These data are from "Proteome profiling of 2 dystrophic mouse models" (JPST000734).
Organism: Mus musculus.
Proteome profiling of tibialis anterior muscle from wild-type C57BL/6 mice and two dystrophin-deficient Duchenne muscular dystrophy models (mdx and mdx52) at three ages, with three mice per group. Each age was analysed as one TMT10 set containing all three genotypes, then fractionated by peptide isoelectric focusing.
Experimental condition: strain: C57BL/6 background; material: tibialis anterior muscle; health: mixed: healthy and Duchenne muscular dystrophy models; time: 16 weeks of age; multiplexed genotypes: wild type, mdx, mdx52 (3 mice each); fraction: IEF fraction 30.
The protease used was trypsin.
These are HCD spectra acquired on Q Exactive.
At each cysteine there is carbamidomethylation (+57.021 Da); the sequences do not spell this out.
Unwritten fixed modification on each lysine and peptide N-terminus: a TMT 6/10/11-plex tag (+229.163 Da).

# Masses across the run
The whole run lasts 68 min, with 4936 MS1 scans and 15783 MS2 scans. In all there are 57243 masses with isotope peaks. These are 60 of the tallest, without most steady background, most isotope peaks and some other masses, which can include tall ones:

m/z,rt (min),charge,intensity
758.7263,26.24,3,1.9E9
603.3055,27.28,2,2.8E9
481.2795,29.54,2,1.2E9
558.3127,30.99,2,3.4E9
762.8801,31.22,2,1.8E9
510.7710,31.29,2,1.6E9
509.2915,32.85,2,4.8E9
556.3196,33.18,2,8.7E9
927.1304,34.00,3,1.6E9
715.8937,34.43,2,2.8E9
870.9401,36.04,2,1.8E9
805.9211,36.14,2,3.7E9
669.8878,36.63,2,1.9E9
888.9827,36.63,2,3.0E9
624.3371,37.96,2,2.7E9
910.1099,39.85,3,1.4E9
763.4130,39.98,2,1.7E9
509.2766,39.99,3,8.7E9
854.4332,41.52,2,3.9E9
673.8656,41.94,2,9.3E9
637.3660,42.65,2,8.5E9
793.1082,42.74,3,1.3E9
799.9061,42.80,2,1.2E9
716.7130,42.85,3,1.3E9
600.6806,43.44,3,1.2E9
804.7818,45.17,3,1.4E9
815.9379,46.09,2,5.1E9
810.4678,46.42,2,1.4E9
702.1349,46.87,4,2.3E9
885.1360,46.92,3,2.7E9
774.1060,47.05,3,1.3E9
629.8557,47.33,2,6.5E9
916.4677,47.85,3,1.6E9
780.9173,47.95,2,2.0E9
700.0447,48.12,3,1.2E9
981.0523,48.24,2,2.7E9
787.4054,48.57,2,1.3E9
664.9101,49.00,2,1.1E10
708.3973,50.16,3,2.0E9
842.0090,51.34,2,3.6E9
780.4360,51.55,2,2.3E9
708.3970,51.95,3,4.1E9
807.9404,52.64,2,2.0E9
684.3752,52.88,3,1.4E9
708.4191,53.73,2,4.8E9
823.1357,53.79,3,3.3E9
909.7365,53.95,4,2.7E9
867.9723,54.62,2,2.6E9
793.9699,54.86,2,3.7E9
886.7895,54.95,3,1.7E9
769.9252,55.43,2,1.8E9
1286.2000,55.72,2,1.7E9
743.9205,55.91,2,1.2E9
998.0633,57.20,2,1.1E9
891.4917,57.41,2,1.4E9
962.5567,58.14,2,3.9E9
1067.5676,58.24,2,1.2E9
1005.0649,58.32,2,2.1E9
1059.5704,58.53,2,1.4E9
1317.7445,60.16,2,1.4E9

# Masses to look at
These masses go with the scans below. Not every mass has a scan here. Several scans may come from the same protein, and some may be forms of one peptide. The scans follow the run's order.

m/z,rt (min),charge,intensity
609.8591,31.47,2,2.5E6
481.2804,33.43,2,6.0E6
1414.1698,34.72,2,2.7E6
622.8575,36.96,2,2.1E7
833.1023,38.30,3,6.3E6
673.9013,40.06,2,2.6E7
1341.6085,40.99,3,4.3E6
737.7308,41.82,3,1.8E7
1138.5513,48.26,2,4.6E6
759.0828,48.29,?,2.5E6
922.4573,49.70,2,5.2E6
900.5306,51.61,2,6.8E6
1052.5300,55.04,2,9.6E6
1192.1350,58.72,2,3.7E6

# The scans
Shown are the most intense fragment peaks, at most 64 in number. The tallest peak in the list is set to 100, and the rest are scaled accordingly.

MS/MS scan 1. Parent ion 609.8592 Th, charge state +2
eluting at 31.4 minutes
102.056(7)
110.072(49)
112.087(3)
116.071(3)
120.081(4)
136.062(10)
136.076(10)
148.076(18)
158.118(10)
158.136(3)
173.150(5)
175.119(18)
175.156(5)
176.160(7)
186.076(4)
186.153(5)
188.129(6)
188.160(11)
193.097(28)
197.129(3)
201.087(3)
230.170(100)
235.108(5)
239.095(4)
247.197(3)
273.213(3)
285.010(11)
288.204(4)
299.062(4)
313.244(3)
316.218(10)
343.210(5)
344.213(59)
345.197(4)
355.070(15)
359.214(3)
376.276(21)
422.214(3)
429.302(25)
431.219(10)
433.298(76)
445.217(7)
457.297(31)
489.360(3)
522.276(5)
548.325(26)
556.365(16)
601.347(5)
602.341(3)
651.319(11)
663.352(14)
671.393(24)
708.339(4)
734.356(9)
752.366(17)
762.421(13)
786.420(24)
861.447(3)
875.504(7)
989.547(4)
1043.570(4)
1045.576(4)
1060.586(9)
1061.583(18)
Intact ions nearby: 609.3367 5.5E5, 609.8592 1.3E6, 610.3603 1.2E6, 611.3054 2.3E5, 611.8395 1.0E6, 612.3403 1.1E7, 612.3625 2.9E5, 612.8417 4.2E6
Ion assignments: whole tag 230.170, a1 316.218, b1 344.213, y1 376.276, a2 429.302, y2 433.298, b2 457.297, y3 548.325, b3 556.365, p-NH3²⁺ 601.347, y4 663.352, b4 671.393, y5 762.421, b5 786.420, y6 875.504
Top hit: NIVDDGK - 0.99
Protein: tRNA (adenine(58)-N(1))-methyltransferase non-catalytic subunit TRM6 (Trmt6, Q8CE96)

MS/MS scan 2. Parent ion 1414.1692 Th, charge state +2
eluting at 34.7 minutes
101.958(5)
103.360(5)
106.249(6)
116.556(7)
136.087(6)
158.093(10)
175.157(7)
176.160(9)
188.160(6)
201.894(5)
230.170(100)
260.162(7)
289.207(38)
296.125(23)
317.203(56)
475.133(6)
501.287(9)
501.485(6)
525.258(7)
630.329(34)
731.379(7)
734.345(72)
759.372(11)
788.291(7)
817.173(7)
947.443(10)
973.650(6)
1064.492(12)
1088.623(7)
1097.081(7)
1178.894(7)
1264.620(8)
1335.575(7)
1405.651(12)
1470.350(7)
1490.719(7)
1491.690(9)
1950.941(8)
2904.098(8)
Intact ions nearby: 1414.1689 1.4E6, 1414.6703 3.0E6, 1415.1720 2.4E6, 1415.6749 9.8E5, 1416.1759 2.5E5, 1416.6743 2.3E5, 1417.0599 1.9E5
Ion assignments: y1-NH3 158.093, whole tag 230.170, a1 289.207, b1 317.203, b3 501.287, b4 630.329, a5 731.379, y8 734.345, b5 759.372, b7 947.443, y12 1064.492, y14 1264.620, p-NH3²⁺ 1405.651, y16 1490.719
Top hit: SPSEESTTTTSPESISGSVPSSGSSGR - 0.90
Protein: UV excision repair protein RAD23 homolog A (Rad23a, P54726)

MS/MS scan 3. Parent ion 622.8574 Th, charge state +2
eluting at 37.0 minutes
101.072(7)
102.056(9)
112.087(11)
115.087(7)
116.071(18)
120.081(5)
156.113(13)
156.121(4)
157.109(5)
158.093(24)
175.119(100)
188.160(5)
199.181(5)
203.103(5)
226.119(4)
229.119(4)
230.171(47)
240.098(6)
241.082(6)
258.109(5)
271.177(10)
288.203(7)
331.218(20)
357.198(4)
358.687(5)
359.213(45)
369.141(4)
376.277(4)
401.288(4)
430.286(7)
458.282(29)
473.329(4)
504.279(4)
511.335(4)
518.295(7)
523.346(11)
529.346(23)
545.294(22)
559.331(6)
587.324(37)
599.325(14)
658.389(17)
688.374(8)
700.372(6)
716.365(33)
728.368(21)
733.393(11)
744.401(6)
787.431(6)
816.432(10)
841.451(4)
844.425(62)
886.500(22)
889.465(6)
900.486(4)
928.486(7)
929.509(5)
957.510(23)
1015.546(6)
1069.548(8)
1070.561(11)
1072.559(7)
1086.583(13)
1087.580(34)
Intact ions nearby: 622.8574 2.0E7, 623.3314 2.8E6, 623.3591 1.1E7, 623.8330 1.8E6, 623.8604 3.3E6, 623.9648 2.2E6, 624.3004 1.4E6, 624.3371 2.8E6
Ion assignments: imm(Q) 101.072, imm(E) 102.056, imm(R-NH3) 112.087, y1-H2O 157.109, y1-NH3 158.093, y1 175.119, int(VE) 229.119, whole tag 230.171, int(EQ-H2O) 240.098, int(EQ) 258.109, y2-NH3 271.177, y2 288.203, a1 331.218, b1 359.213, y3 401.288, a2 430.286, b2 458.282, y4-H2O 511.335, y4 529.346, a3 559.331, b3 587.324, y5 658.389, a4 688.374, b4 716.365, y6 787.431, a5 816.432, b5 844.425, y7 886.500, a6 929.509, b6 957.510
Top hit: EVEEQLIR - 0.99
Protein: Chondroitin sulfate proteoglycan 4 (Cspg4, Q8VHY0)

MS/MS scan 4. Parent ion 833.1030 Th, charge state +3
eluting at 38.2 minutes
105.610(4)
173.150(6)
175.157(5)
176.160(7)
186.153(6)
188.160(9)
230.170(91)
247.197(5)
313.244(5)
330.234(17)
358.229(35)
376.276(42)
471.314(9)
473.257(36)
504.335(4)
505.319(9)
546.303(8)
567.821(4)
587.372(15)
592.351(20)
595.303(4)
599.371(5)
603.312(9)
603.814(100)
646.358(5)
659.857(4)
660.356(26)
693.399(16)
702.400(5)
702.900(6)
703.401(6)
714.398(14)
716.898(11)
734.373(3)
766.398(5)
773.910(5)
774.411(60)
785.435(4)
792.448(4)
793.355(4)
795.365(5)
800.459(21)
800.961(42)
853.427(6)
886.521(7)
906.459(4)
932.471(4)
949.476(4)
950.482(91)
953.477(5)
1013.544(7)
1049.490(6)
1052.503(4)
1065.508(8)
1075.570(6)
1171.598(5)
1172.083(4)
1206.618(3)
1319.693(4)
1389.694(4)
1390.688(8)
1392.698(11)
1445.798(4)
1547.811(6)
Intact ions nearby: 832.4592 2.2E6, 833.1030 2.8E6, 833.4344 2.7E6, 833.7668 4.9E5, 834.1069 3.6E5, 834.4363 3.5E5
Ion assignments: whole tag 230.170, a1 330.234, b1 358.229, y1 376.276, b2 473.257, y2 505.319, b5²⁺ 546.303, y3 592.351, b6-NH3²⁺ 595.303, b6²⁺ 603.814, b7²⁺ 660.356, y4 693.399, b8²⁺ 716.898, int(DTCK) 734.373, b9²⁺ 774.411, y5 853.427, y6-H2O 932.471, y6 950.482, b12²⁺ 953.477, b14-H2O²⁺ 1052.503, y7 1065.508, b6 1206.618, b7 1319.693, b9 1547.811
Top hit: QDTCKDLIDPCTSEK - 0.99
Protein: Dystonin (Dst, Q91ZU6)

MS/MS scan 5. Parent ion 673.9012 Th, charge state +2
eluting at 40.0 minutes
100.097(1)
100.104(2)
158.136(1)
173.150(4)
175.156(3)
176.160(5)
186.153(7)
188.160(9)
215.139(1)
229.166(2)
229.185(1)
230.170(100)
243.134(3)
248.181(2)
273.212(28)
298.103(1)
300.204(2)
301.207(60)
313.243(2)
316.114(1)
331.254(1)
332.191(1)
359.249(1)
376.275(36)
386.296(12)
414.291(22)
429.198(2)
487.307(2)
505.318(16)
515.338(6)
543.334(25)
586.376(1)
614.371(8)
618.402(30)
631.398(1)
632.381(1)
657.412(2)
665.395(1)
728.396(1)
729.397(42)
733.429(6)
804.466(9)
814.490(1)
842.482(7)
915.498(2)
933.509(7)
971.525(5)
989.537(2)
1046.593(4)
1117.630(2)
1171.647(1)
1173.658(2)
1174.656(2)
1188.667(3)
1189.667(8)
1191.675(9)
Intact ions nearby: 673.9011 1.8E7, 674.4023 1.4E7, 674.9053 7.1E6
Ion assignments: int(IE-CO) 215.139, whole tag 230.170, int(IE) 243.134, a1 273.212, int(EAD-H2O) 298.103, b1 301.207, int(EAD) 316.114, y1-NH3 359.249, y1 376.275, a2 386.296, b2 414.291, int(IEAD) 429.198, y2-H2O 487.307, y2 505.318, a3 515.338, b3 543.334, a4 586.376, b4 614.371, y3 618.402, b5 729.397, y4 733.429, y5 804.466, a6 814.490, b6 842.482, y6-H2O 915.498, y6 933.509, b7 971.525, y7 1046.593
Top hit: AIEADIEK - 0.99
Protein: 5'-nucleotidase domain-containing protein 3 (Nt5dc3, Q3UHB1)

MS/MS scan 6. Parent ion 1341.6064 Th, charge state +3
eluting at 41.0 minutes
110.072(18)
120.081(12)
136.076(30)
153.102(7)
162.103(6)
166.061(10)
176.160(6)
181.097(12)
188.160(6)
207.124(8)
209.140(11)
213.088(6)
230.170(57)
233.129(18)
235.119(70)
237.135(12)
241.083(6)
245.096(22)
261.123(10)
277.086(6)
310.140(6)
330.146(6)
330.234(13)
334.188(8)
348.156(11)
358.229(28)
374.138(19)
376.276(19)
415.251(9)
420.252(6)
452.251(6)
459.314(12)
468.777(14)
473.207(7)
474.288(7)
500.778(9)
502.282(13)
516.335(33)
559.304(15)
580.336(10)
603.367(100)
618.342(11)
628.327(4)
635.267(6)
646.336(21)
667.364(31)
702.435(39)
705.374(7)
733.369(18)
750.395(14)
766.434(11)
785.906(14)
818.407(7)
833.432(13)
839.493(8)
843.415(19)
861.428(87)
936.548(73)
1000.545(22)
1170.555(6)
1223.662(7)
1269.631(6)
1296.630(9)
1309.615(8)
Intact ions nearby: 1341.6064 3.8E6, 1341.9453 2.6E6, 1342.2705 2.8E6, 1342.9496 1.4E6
Ion assignments: imm(H) 110.072, imm(F) 120.081, imm(Y) 136.076, whole tag 230.170, int(PYS-H2O) 330.146, a1 330.234, y4²⁺ 334.188, int(PYS) 348.156, b1 358.229, int(PM[+15.9949]E) 374.138, y1 376.276, b2 415.251, y6-CH4SO²⁺ 420.252, y6²⁺ 452.251, y2-CH4SO 459.314, y7-CH4SO²⁺ 468.777, int(PM[+15.9949]EV) 473.207, a3 474.288, y7²⁺ 500.778, b3 502.282, y3-CH4SO 516.335, b4 559.304, y3 580.336, y4-CH4SO 603.367, a5 618.342, b5-H2O 628.327, int(PYSSAE) 635.267, b5 646.336, y4 667.364, y5-CH4SO 702.435, a6 705.374, b6 733.369, y5 766.434, a7 833.432, y6-CH4SO 839.493, b7-H2O 843.415, b7 861.428, y7-CH4SO 936.548, y7 1000.545, b10-CH4SO 1170.555, y10-CH4SO 1223.662, b11-CH4SO 1269.631
Top hit: QGSGSSQPM[+15.9949]EVQEGYGFGSDDPYSSAEPHVSGM[+15.9949]K - 0.90
Protein: Transcription intermediary factor 1-beta (Trim28, Q62318)

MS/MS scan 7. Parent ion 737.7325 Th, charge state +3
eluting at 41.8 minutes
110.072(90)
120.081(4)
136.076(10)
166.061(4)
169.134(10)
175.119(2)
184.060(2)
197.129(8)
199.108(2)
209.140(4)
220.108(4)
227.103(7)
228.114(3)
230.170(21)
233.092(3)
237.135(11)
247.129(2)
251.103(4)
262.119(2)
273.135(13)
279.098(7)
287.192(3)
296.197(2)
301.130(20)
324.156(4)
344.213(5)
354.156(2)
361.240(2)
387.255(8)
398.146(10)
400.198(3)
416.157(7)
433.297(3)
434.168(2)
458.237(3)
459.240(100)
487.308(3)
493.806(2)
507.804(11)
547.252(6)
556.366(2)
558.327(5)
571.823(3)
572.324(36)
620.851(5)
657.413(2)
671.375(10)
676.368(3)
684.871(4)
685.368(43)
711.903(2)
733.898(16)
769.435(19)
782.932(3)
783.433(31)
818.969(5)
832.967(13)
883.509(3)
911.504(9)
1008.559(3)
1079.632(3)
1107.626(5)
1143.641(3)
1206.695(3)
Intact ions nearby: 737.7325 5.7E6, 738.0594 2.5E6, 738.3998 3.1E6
Ion assignments: imm(H) 110.072, imm(Y) 136.076, int(PV-CO) 169.134, int(PV) 197.129, int(PT) 199.108, int(VH-CO) 209.140, int(EP) 227.103, whole tag 230.170, int(VH) 237.135, y2 247.129, int(YD-CO) 251.103, int(HY-CO) 273.135, int(YD) 279.098, b1 287.192, int(PVV) 296.197, int(HY) 301.130, int(PEP) 324.156, b2 344.213, int(VHY) 400.198, int(HYD) 416.157, b3 459.240, int(KE) 487.308, b6²⁺ 507.804, y4 547.252, int(PTK) 556.366, b7²⁺ 572.324, b8²⁺ 620.851, b9-H2O²⁺ 676.368, b9²⁺ 685.368, b10²⁺ 733.898, b11²⁺ 783.433, b12²⁺ 832.967, int(PTKEPE) 911.504, b7 1143.641
Top hit: GGDPTKEPEPVVHYDI - 0.99
Protein: NADH dehydrogenase [ubiquinone] 1 beta subcomplex subunit 8, mitochondrial (Ndufb8, Q9D6J5)

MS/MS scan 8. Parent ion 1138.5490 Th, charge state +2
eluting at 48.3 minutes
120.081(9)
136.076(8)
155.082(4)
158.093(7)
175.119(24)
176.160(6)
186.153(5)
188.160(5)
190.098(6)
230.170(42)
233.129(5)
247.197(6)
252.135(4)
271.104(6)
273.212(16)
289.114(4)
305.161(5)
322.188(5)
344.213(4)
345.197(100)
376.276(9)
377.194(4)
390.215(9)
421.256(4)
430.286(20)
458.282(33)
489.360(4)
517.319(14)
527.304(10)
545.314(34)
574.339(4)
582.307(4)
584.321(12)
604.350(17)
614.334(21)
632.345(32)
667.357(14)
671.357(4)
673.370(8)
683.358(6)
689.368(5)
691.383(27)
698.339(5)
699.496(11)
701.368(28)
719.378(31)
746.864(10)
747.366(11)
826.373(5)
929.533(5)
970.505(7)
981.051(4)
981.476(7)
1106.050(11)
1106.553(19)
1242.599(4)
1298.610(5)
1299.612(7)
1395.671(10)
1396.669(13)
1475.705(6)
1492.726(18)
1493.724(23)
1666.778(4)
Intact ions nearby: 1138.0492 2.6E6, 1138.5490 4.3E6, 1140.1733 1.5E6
Ion assignments: imm(F) 120.081, imm(Y) 136.076, int(PG) 155.082, y1-NH3 158.093, y1 175.119, whole tag 230.170, int(PPG) 252.135, y2-NH3 305.161, y2 322.188, b1 345.197, y3 421.256, a2 430.286, b2 458.282, a3 517.319, b3-H2O 527.304, b3 545.314, y4 584.321, a4 604.350, b4-H2O 614.334, b4 632.345, y5-CH4SO 667.357, a5 691.383, b5-H2O 701.368, b5 719.378, b8 970.505, y8-CH4SO 981.476, p-CH4SO²⁺ 1106.050, p-CH4SO²⁺+i 1106.553, y11-CH4SO 1298.610, y11-CH4SO+i 1299.612, y12-CH4SO 1395.671, y12-CH4SO+i 1396.669, y13-CH4SO 1492.726, y13-CH4SO+i 1493.724, y15-CH4SO 1666.778
Top hit: DLSSSPPGPYGQEM[+15.9949]YVFR via the M+1 peak - 0.70 or DLSSSPPGP[+15.9949]YGQEMYVFR via the M+1 peak - 0.15 or DLSSSPP[+15.9949]GPYGQEMYVFR via the M+1 peak - 0.10
These differ only in where the modification sits.
Protein: 5'-AMP-activated protein kinase subunit beta-2 (Prkab2, Q6PAM0)

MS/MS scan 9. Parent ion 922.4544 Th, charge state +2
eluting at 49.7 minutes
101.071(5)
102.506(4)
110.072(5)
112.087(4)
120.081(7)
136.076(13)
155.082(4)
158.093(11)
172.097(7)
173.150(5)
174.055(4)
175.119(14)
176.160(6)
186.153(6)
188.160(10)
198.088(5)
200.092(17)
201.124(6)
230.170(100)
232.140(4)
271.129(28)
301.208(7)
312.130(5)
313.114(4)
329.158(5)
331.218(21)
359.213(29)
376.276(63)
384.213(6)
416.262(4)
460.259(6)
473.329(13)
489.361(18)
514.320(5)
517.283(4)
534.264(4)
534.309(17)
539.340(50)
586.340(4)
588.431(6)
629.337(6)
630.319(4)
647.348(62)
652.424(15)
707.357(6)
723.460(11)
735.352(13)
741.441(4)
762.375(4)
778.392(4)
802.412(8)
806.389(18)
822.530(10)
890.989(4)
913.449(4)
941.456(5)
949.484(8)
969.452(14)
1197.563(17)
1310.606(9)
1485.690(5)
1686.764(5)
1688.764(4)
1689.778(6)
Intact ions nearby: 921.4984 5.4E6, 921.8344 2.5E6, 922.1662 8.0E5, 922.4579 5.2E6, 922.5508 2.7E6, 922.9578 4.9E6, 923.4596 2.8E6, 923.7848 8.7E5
Ion assignments: imm(R-NH3) 112.087, imm(Y) 136.076, y1-NH3 158.093, y1 175.119, whole tag 230.170, y2 232.140, y3-NH3 329.158, a1 331.218, b1 359.213, b2 460.259, b3 517.283, y5 534.264, y6-H2O 629.337, y6-NH3 630.319, y6 647.348, a4 707.357, b4 735.352, y7 762.375, a5 778.392, b5 806.389, p-H2O²⁺ 913.449, a6 941.456, b6 969.452, b8 1197.563, y11-NH3 1310.606, y13 1485.690
Top hit: ETGW[+31.9898]AYLDLSTNGR - 0.90
Protein: Putative phospholipase B-like 2 (Plbd2, Q3TCN2)

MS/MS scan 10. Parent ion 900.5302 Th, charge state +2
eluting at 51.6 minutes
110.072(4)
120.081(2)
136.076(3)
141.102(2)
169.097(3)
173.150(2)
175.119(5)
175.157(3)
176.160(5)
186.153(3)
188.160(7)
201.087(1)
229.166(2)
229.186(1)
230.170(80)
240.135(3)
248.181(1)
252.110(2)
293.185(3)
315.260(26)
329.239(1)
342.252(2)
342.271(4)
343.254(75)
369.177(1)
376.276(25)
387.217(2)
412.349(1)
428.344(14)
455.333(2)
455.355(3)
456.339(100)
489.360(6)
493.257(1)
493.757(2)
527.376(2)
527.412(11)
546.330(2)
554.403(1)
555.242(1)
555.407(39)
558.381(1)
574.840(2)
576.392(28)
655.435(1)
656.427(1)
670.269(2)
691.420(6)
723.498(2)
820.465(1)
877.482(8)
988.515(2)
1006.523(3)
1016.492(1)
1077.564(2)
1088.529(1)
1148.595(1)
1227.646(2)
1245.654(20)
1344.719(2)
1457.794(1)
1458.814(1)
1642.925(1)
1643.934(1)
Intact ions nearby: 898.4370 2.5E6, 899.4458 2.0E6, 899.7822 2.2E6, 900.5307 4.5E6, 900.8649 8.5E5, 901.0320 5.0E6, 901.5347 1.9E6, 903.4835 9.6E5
Ion assignments: int(PA-CO) 141.102, int(PA) 169.097, int(AE) 201.087, whole tag 230.170, int(PAA) 240.135, a1 315.260, b1 343.254, int(PAAE) 369.177, y1 376.276, a2 428.344, b2 456.339, y2 489.360, a3 527.412, int(PAAEGE) 555.242, b3 555.407, y3-H2O 558.381, y3 576.392, y4 691.420, b5 723.498, y5 820.465, y6 877.482, y7-H2O 988.515, y7 1006.523, y8 1077.564, y9 1148.595, y10-H2O 1227.646, y10 1245.654, y11 1344.719, y12 1457.794
Top hit: LLVPAAEGEDSLK - 0.99
Protein: KH domain-containing RNA-binding protein QKI (Qki, Q9QYS9)

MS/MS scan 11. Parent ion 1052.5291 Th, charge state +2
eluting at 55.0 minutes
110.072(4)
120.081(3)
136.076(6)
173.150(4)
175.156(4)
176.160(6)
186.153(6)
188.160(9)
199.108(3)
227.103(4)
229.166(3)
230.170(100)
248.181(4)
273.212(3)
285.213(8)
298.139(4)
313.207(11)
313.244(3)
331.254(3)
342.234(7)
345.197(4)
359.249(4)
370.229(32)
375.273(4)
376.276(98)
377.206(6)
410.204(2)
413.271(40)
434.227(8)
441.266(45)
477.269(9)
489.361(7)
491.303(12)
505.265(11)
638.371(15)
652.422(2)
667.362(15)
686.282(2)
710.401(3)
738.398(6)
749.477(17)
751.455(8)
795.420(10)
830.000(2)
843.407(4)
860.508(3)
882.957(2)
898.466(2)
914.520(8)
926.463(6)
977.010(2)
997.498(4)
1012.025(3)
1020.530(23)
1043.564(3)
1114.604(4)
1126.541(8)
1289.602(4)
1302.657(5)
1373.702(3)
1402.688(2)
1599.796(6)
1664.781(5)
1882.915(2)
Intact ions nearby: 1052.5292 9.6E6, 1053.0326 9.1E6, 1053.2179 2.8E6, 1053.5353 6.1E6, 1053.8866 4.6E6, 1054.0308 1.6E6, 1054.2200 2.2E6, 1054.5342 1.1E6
Ion assignments: imm(F) 120.081, imm(Y) 136.076, whole tag 230.170, int(APE) 298.139, y1-NH3 359.249, b2-CH4SO 370.229, y1 376.276, b1 377.206, b2 434.227, b3-CH4SO 441.266, a3 477.269, y2 491.303, b3 505.265, y3 638.371, b5-CH4SO 667.362, b6-CH4SO 738.398, y4 751.455, b7-CH4SO 795.420, y5 914.520, b8-CH4SO 926.463, b9-CH4SO 997.498, p-CH4SO²⁺ 1020.530, y6 1043.564, y7 1114.604, b10-CH4SO 1126.541, b11-CH4SO 1289.602, y9 1302.657, y10 1373.702, b12-CH4SO 1402.688, y12 1599.796, b14-CH4SO 1664.781
Top hit: M[+15.9949]GAPEAGMAEYLFDK - 0.99
Protein: Ferritin heavy chain (Fth1, P09528)

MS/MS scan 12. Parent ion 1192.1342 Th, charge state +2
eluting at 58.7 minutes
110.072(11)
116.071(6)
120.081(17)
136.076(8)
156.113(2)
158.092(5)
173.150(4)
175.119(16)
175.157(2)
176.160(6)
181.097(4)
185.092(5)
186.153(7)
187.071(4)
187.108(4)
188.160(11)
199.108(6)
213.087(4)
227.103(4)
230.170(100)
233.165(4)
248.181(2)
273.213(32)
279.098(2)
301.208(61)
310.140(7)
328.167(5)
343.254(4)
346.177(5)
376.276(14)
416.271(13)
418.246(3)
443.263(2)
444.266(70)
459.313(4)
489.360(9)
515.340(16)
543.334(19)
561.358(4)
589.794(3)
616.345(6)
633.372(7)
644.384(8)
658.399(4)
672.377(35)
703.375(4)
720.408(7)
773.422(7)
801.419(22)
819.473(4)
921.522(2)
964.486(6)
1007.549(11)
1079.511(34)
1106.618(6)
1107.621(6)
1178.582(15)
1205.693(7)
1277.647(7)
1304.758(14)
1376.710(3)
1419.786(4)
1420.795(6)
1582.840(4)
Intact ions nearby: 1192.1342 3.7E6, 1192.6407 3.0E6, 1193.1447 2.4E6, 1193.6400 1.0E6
Ion assignments: imm(F) 120.081, imm(Y) 136.076, y1-NH3 158.092, y1 175.119, int(PT-H2O) 181.097, int(SP) 185.092, int(VS) 187.108, int(PT) 199.108, whole tag 230.170, a1 273.213, int(YD) 279.098, b1 301.208, int(PTF-H2O) 328.167, int(PTF) 346.177, a2 416.271, y3-NH3 418.246, b2 444.266, a3 515.340, b3 543.334, y5-NH3 616.345, y5 633.372, a4 644.384, b4 672.377, y6-NH3 703.375, y6 720.408, a5 773.422, b5 801.419, y7 819.473, b6 964.486, y9 1007.549, b7 1079.511, y10 1106.618, y10+i 1107.621, b8 1178.582, y11 1205.693, b9 1277.647, y12 1304.758, b10 1376.710, y13 1419.786, y13+i 1420.795, y14 1582.840
Top hit: AE[+14.0157]VEEYDVVVSTVSPTFIR - 0.90
Protein: Dehydrogenase/reductase SDR family member 7C (Dhrs7c, Q8CHS7)

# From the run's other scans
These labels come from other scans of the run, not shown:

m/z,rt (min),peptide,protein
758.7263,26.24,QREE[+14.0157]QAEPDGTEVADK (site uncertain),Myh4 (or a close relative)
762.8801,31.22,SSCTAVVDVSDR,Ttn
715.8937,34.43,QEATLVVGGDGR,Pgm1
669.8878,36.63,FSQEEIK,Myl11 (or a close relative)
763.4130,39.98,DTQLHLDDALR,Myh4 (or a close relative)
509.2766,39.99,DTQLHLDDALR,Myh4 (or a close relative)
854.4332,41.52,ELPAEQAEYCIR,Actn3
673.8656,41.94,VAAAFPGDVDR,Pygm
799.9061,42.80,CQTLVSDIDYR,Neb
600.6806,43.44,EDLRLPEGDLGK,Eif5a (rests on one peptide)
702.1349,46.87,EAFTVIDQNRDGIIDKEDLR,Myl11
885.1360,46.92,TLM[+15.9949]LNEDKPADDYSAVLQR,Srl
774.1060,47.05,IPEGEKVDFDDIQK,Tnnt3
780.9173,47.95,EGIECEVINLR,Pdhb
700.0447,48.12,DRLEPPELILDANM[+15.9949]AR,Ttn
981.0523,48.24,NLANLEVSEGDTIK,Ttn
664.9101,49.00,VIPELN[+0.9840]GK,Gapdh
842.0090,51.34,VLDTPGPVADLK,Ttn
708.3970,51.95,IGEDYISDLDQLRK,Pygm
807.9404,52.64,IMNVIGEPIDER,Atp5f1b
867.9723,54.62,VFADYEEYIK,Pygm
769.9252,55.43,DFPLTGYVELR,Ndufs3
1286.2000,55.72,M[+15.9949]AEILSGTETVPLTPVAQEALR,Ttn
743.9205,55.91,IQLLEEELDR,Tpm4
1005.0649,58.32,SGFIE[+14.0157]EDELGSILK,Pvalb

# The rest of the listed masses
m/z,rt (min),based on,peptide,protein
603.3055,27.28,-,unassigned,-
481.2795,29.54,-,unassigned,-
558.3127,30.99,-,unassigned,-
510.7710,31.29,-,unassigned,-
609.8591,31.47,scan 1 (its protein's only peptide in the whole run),NIVDDGK,Trmt6 (rests on one peptide)
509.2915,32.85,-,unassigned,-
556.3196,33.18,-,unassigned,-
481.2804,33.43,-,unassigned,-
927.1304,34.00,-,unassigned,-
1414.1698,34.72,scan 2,SPSEESTTTTSPESISGSVPSSGSSGR,Rad23a
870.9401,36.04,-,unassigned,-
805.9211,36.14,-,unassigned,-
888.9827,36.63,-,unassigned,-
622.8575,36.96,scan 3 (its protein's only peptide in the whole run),EVEEQLIR,Cspg4 (rests on one peptide)
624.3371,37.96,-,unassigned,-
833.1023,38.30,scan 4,QDTCKDLIDPCTSEK,Dst
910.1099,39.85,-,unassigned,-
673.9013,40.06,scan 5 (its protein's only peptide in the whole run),AIEADIEK,Nt5dc3 (rests on one peptide)
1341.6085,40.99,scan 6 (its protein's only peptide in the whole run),QGSGSSQPM[+15.9949]EVQEGYGFGSDDPYSSAEPHVSGM[+15.9949]K,Trim28 (rests on one peptide)
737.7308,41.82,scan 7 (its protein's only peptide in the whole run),GGDPTKEPEPVVHYDI,Ndufb8 (rests on one peptide)
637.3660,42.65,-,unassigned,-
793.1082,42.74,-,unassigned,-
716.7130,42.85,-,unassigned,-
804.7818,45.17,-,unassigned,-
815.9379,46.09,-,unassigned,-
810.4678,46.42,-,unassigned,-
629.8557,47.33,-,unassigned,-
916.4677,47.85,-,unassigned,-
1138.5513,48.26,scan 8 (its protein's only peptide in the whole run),DLSSSPPGPYGQEM[+15.9949]YVFR via the M+1 peak (site uncertain),Prkab2 (rests on one peptide)
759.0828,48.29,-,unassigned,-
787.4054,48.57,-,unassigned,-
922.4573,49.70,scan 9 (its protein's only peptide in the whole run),ETGW[+31.9898]AYLDLSTNGR,Plbd2 (rests on one peptide)
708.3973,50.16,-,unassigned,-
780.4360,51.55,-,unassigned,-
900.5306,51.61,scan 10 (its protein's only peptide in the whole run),LLVPAAEGEDSLK,Qki (rests on one peptide)
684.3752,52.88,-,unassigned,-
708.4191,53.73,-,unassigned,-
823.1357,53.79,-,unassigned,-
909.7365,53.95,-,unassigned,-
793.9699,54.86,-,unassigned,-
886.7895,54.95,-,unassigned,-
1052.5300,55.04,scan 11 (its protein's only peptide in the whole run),M[+15.9949]GAPEAGMAEYLFDK,Fth1 (rests on one peptide)
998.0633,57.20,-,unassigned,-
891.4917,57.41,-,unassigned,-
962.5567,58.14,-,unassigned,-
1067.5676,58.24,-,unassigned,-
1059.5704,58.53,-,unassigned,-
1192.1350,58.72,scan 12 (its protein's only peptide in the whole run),AE[+14.0157]VEEYDVVVSTVSPTFIR,Dhrs7c (rests on one peptide)
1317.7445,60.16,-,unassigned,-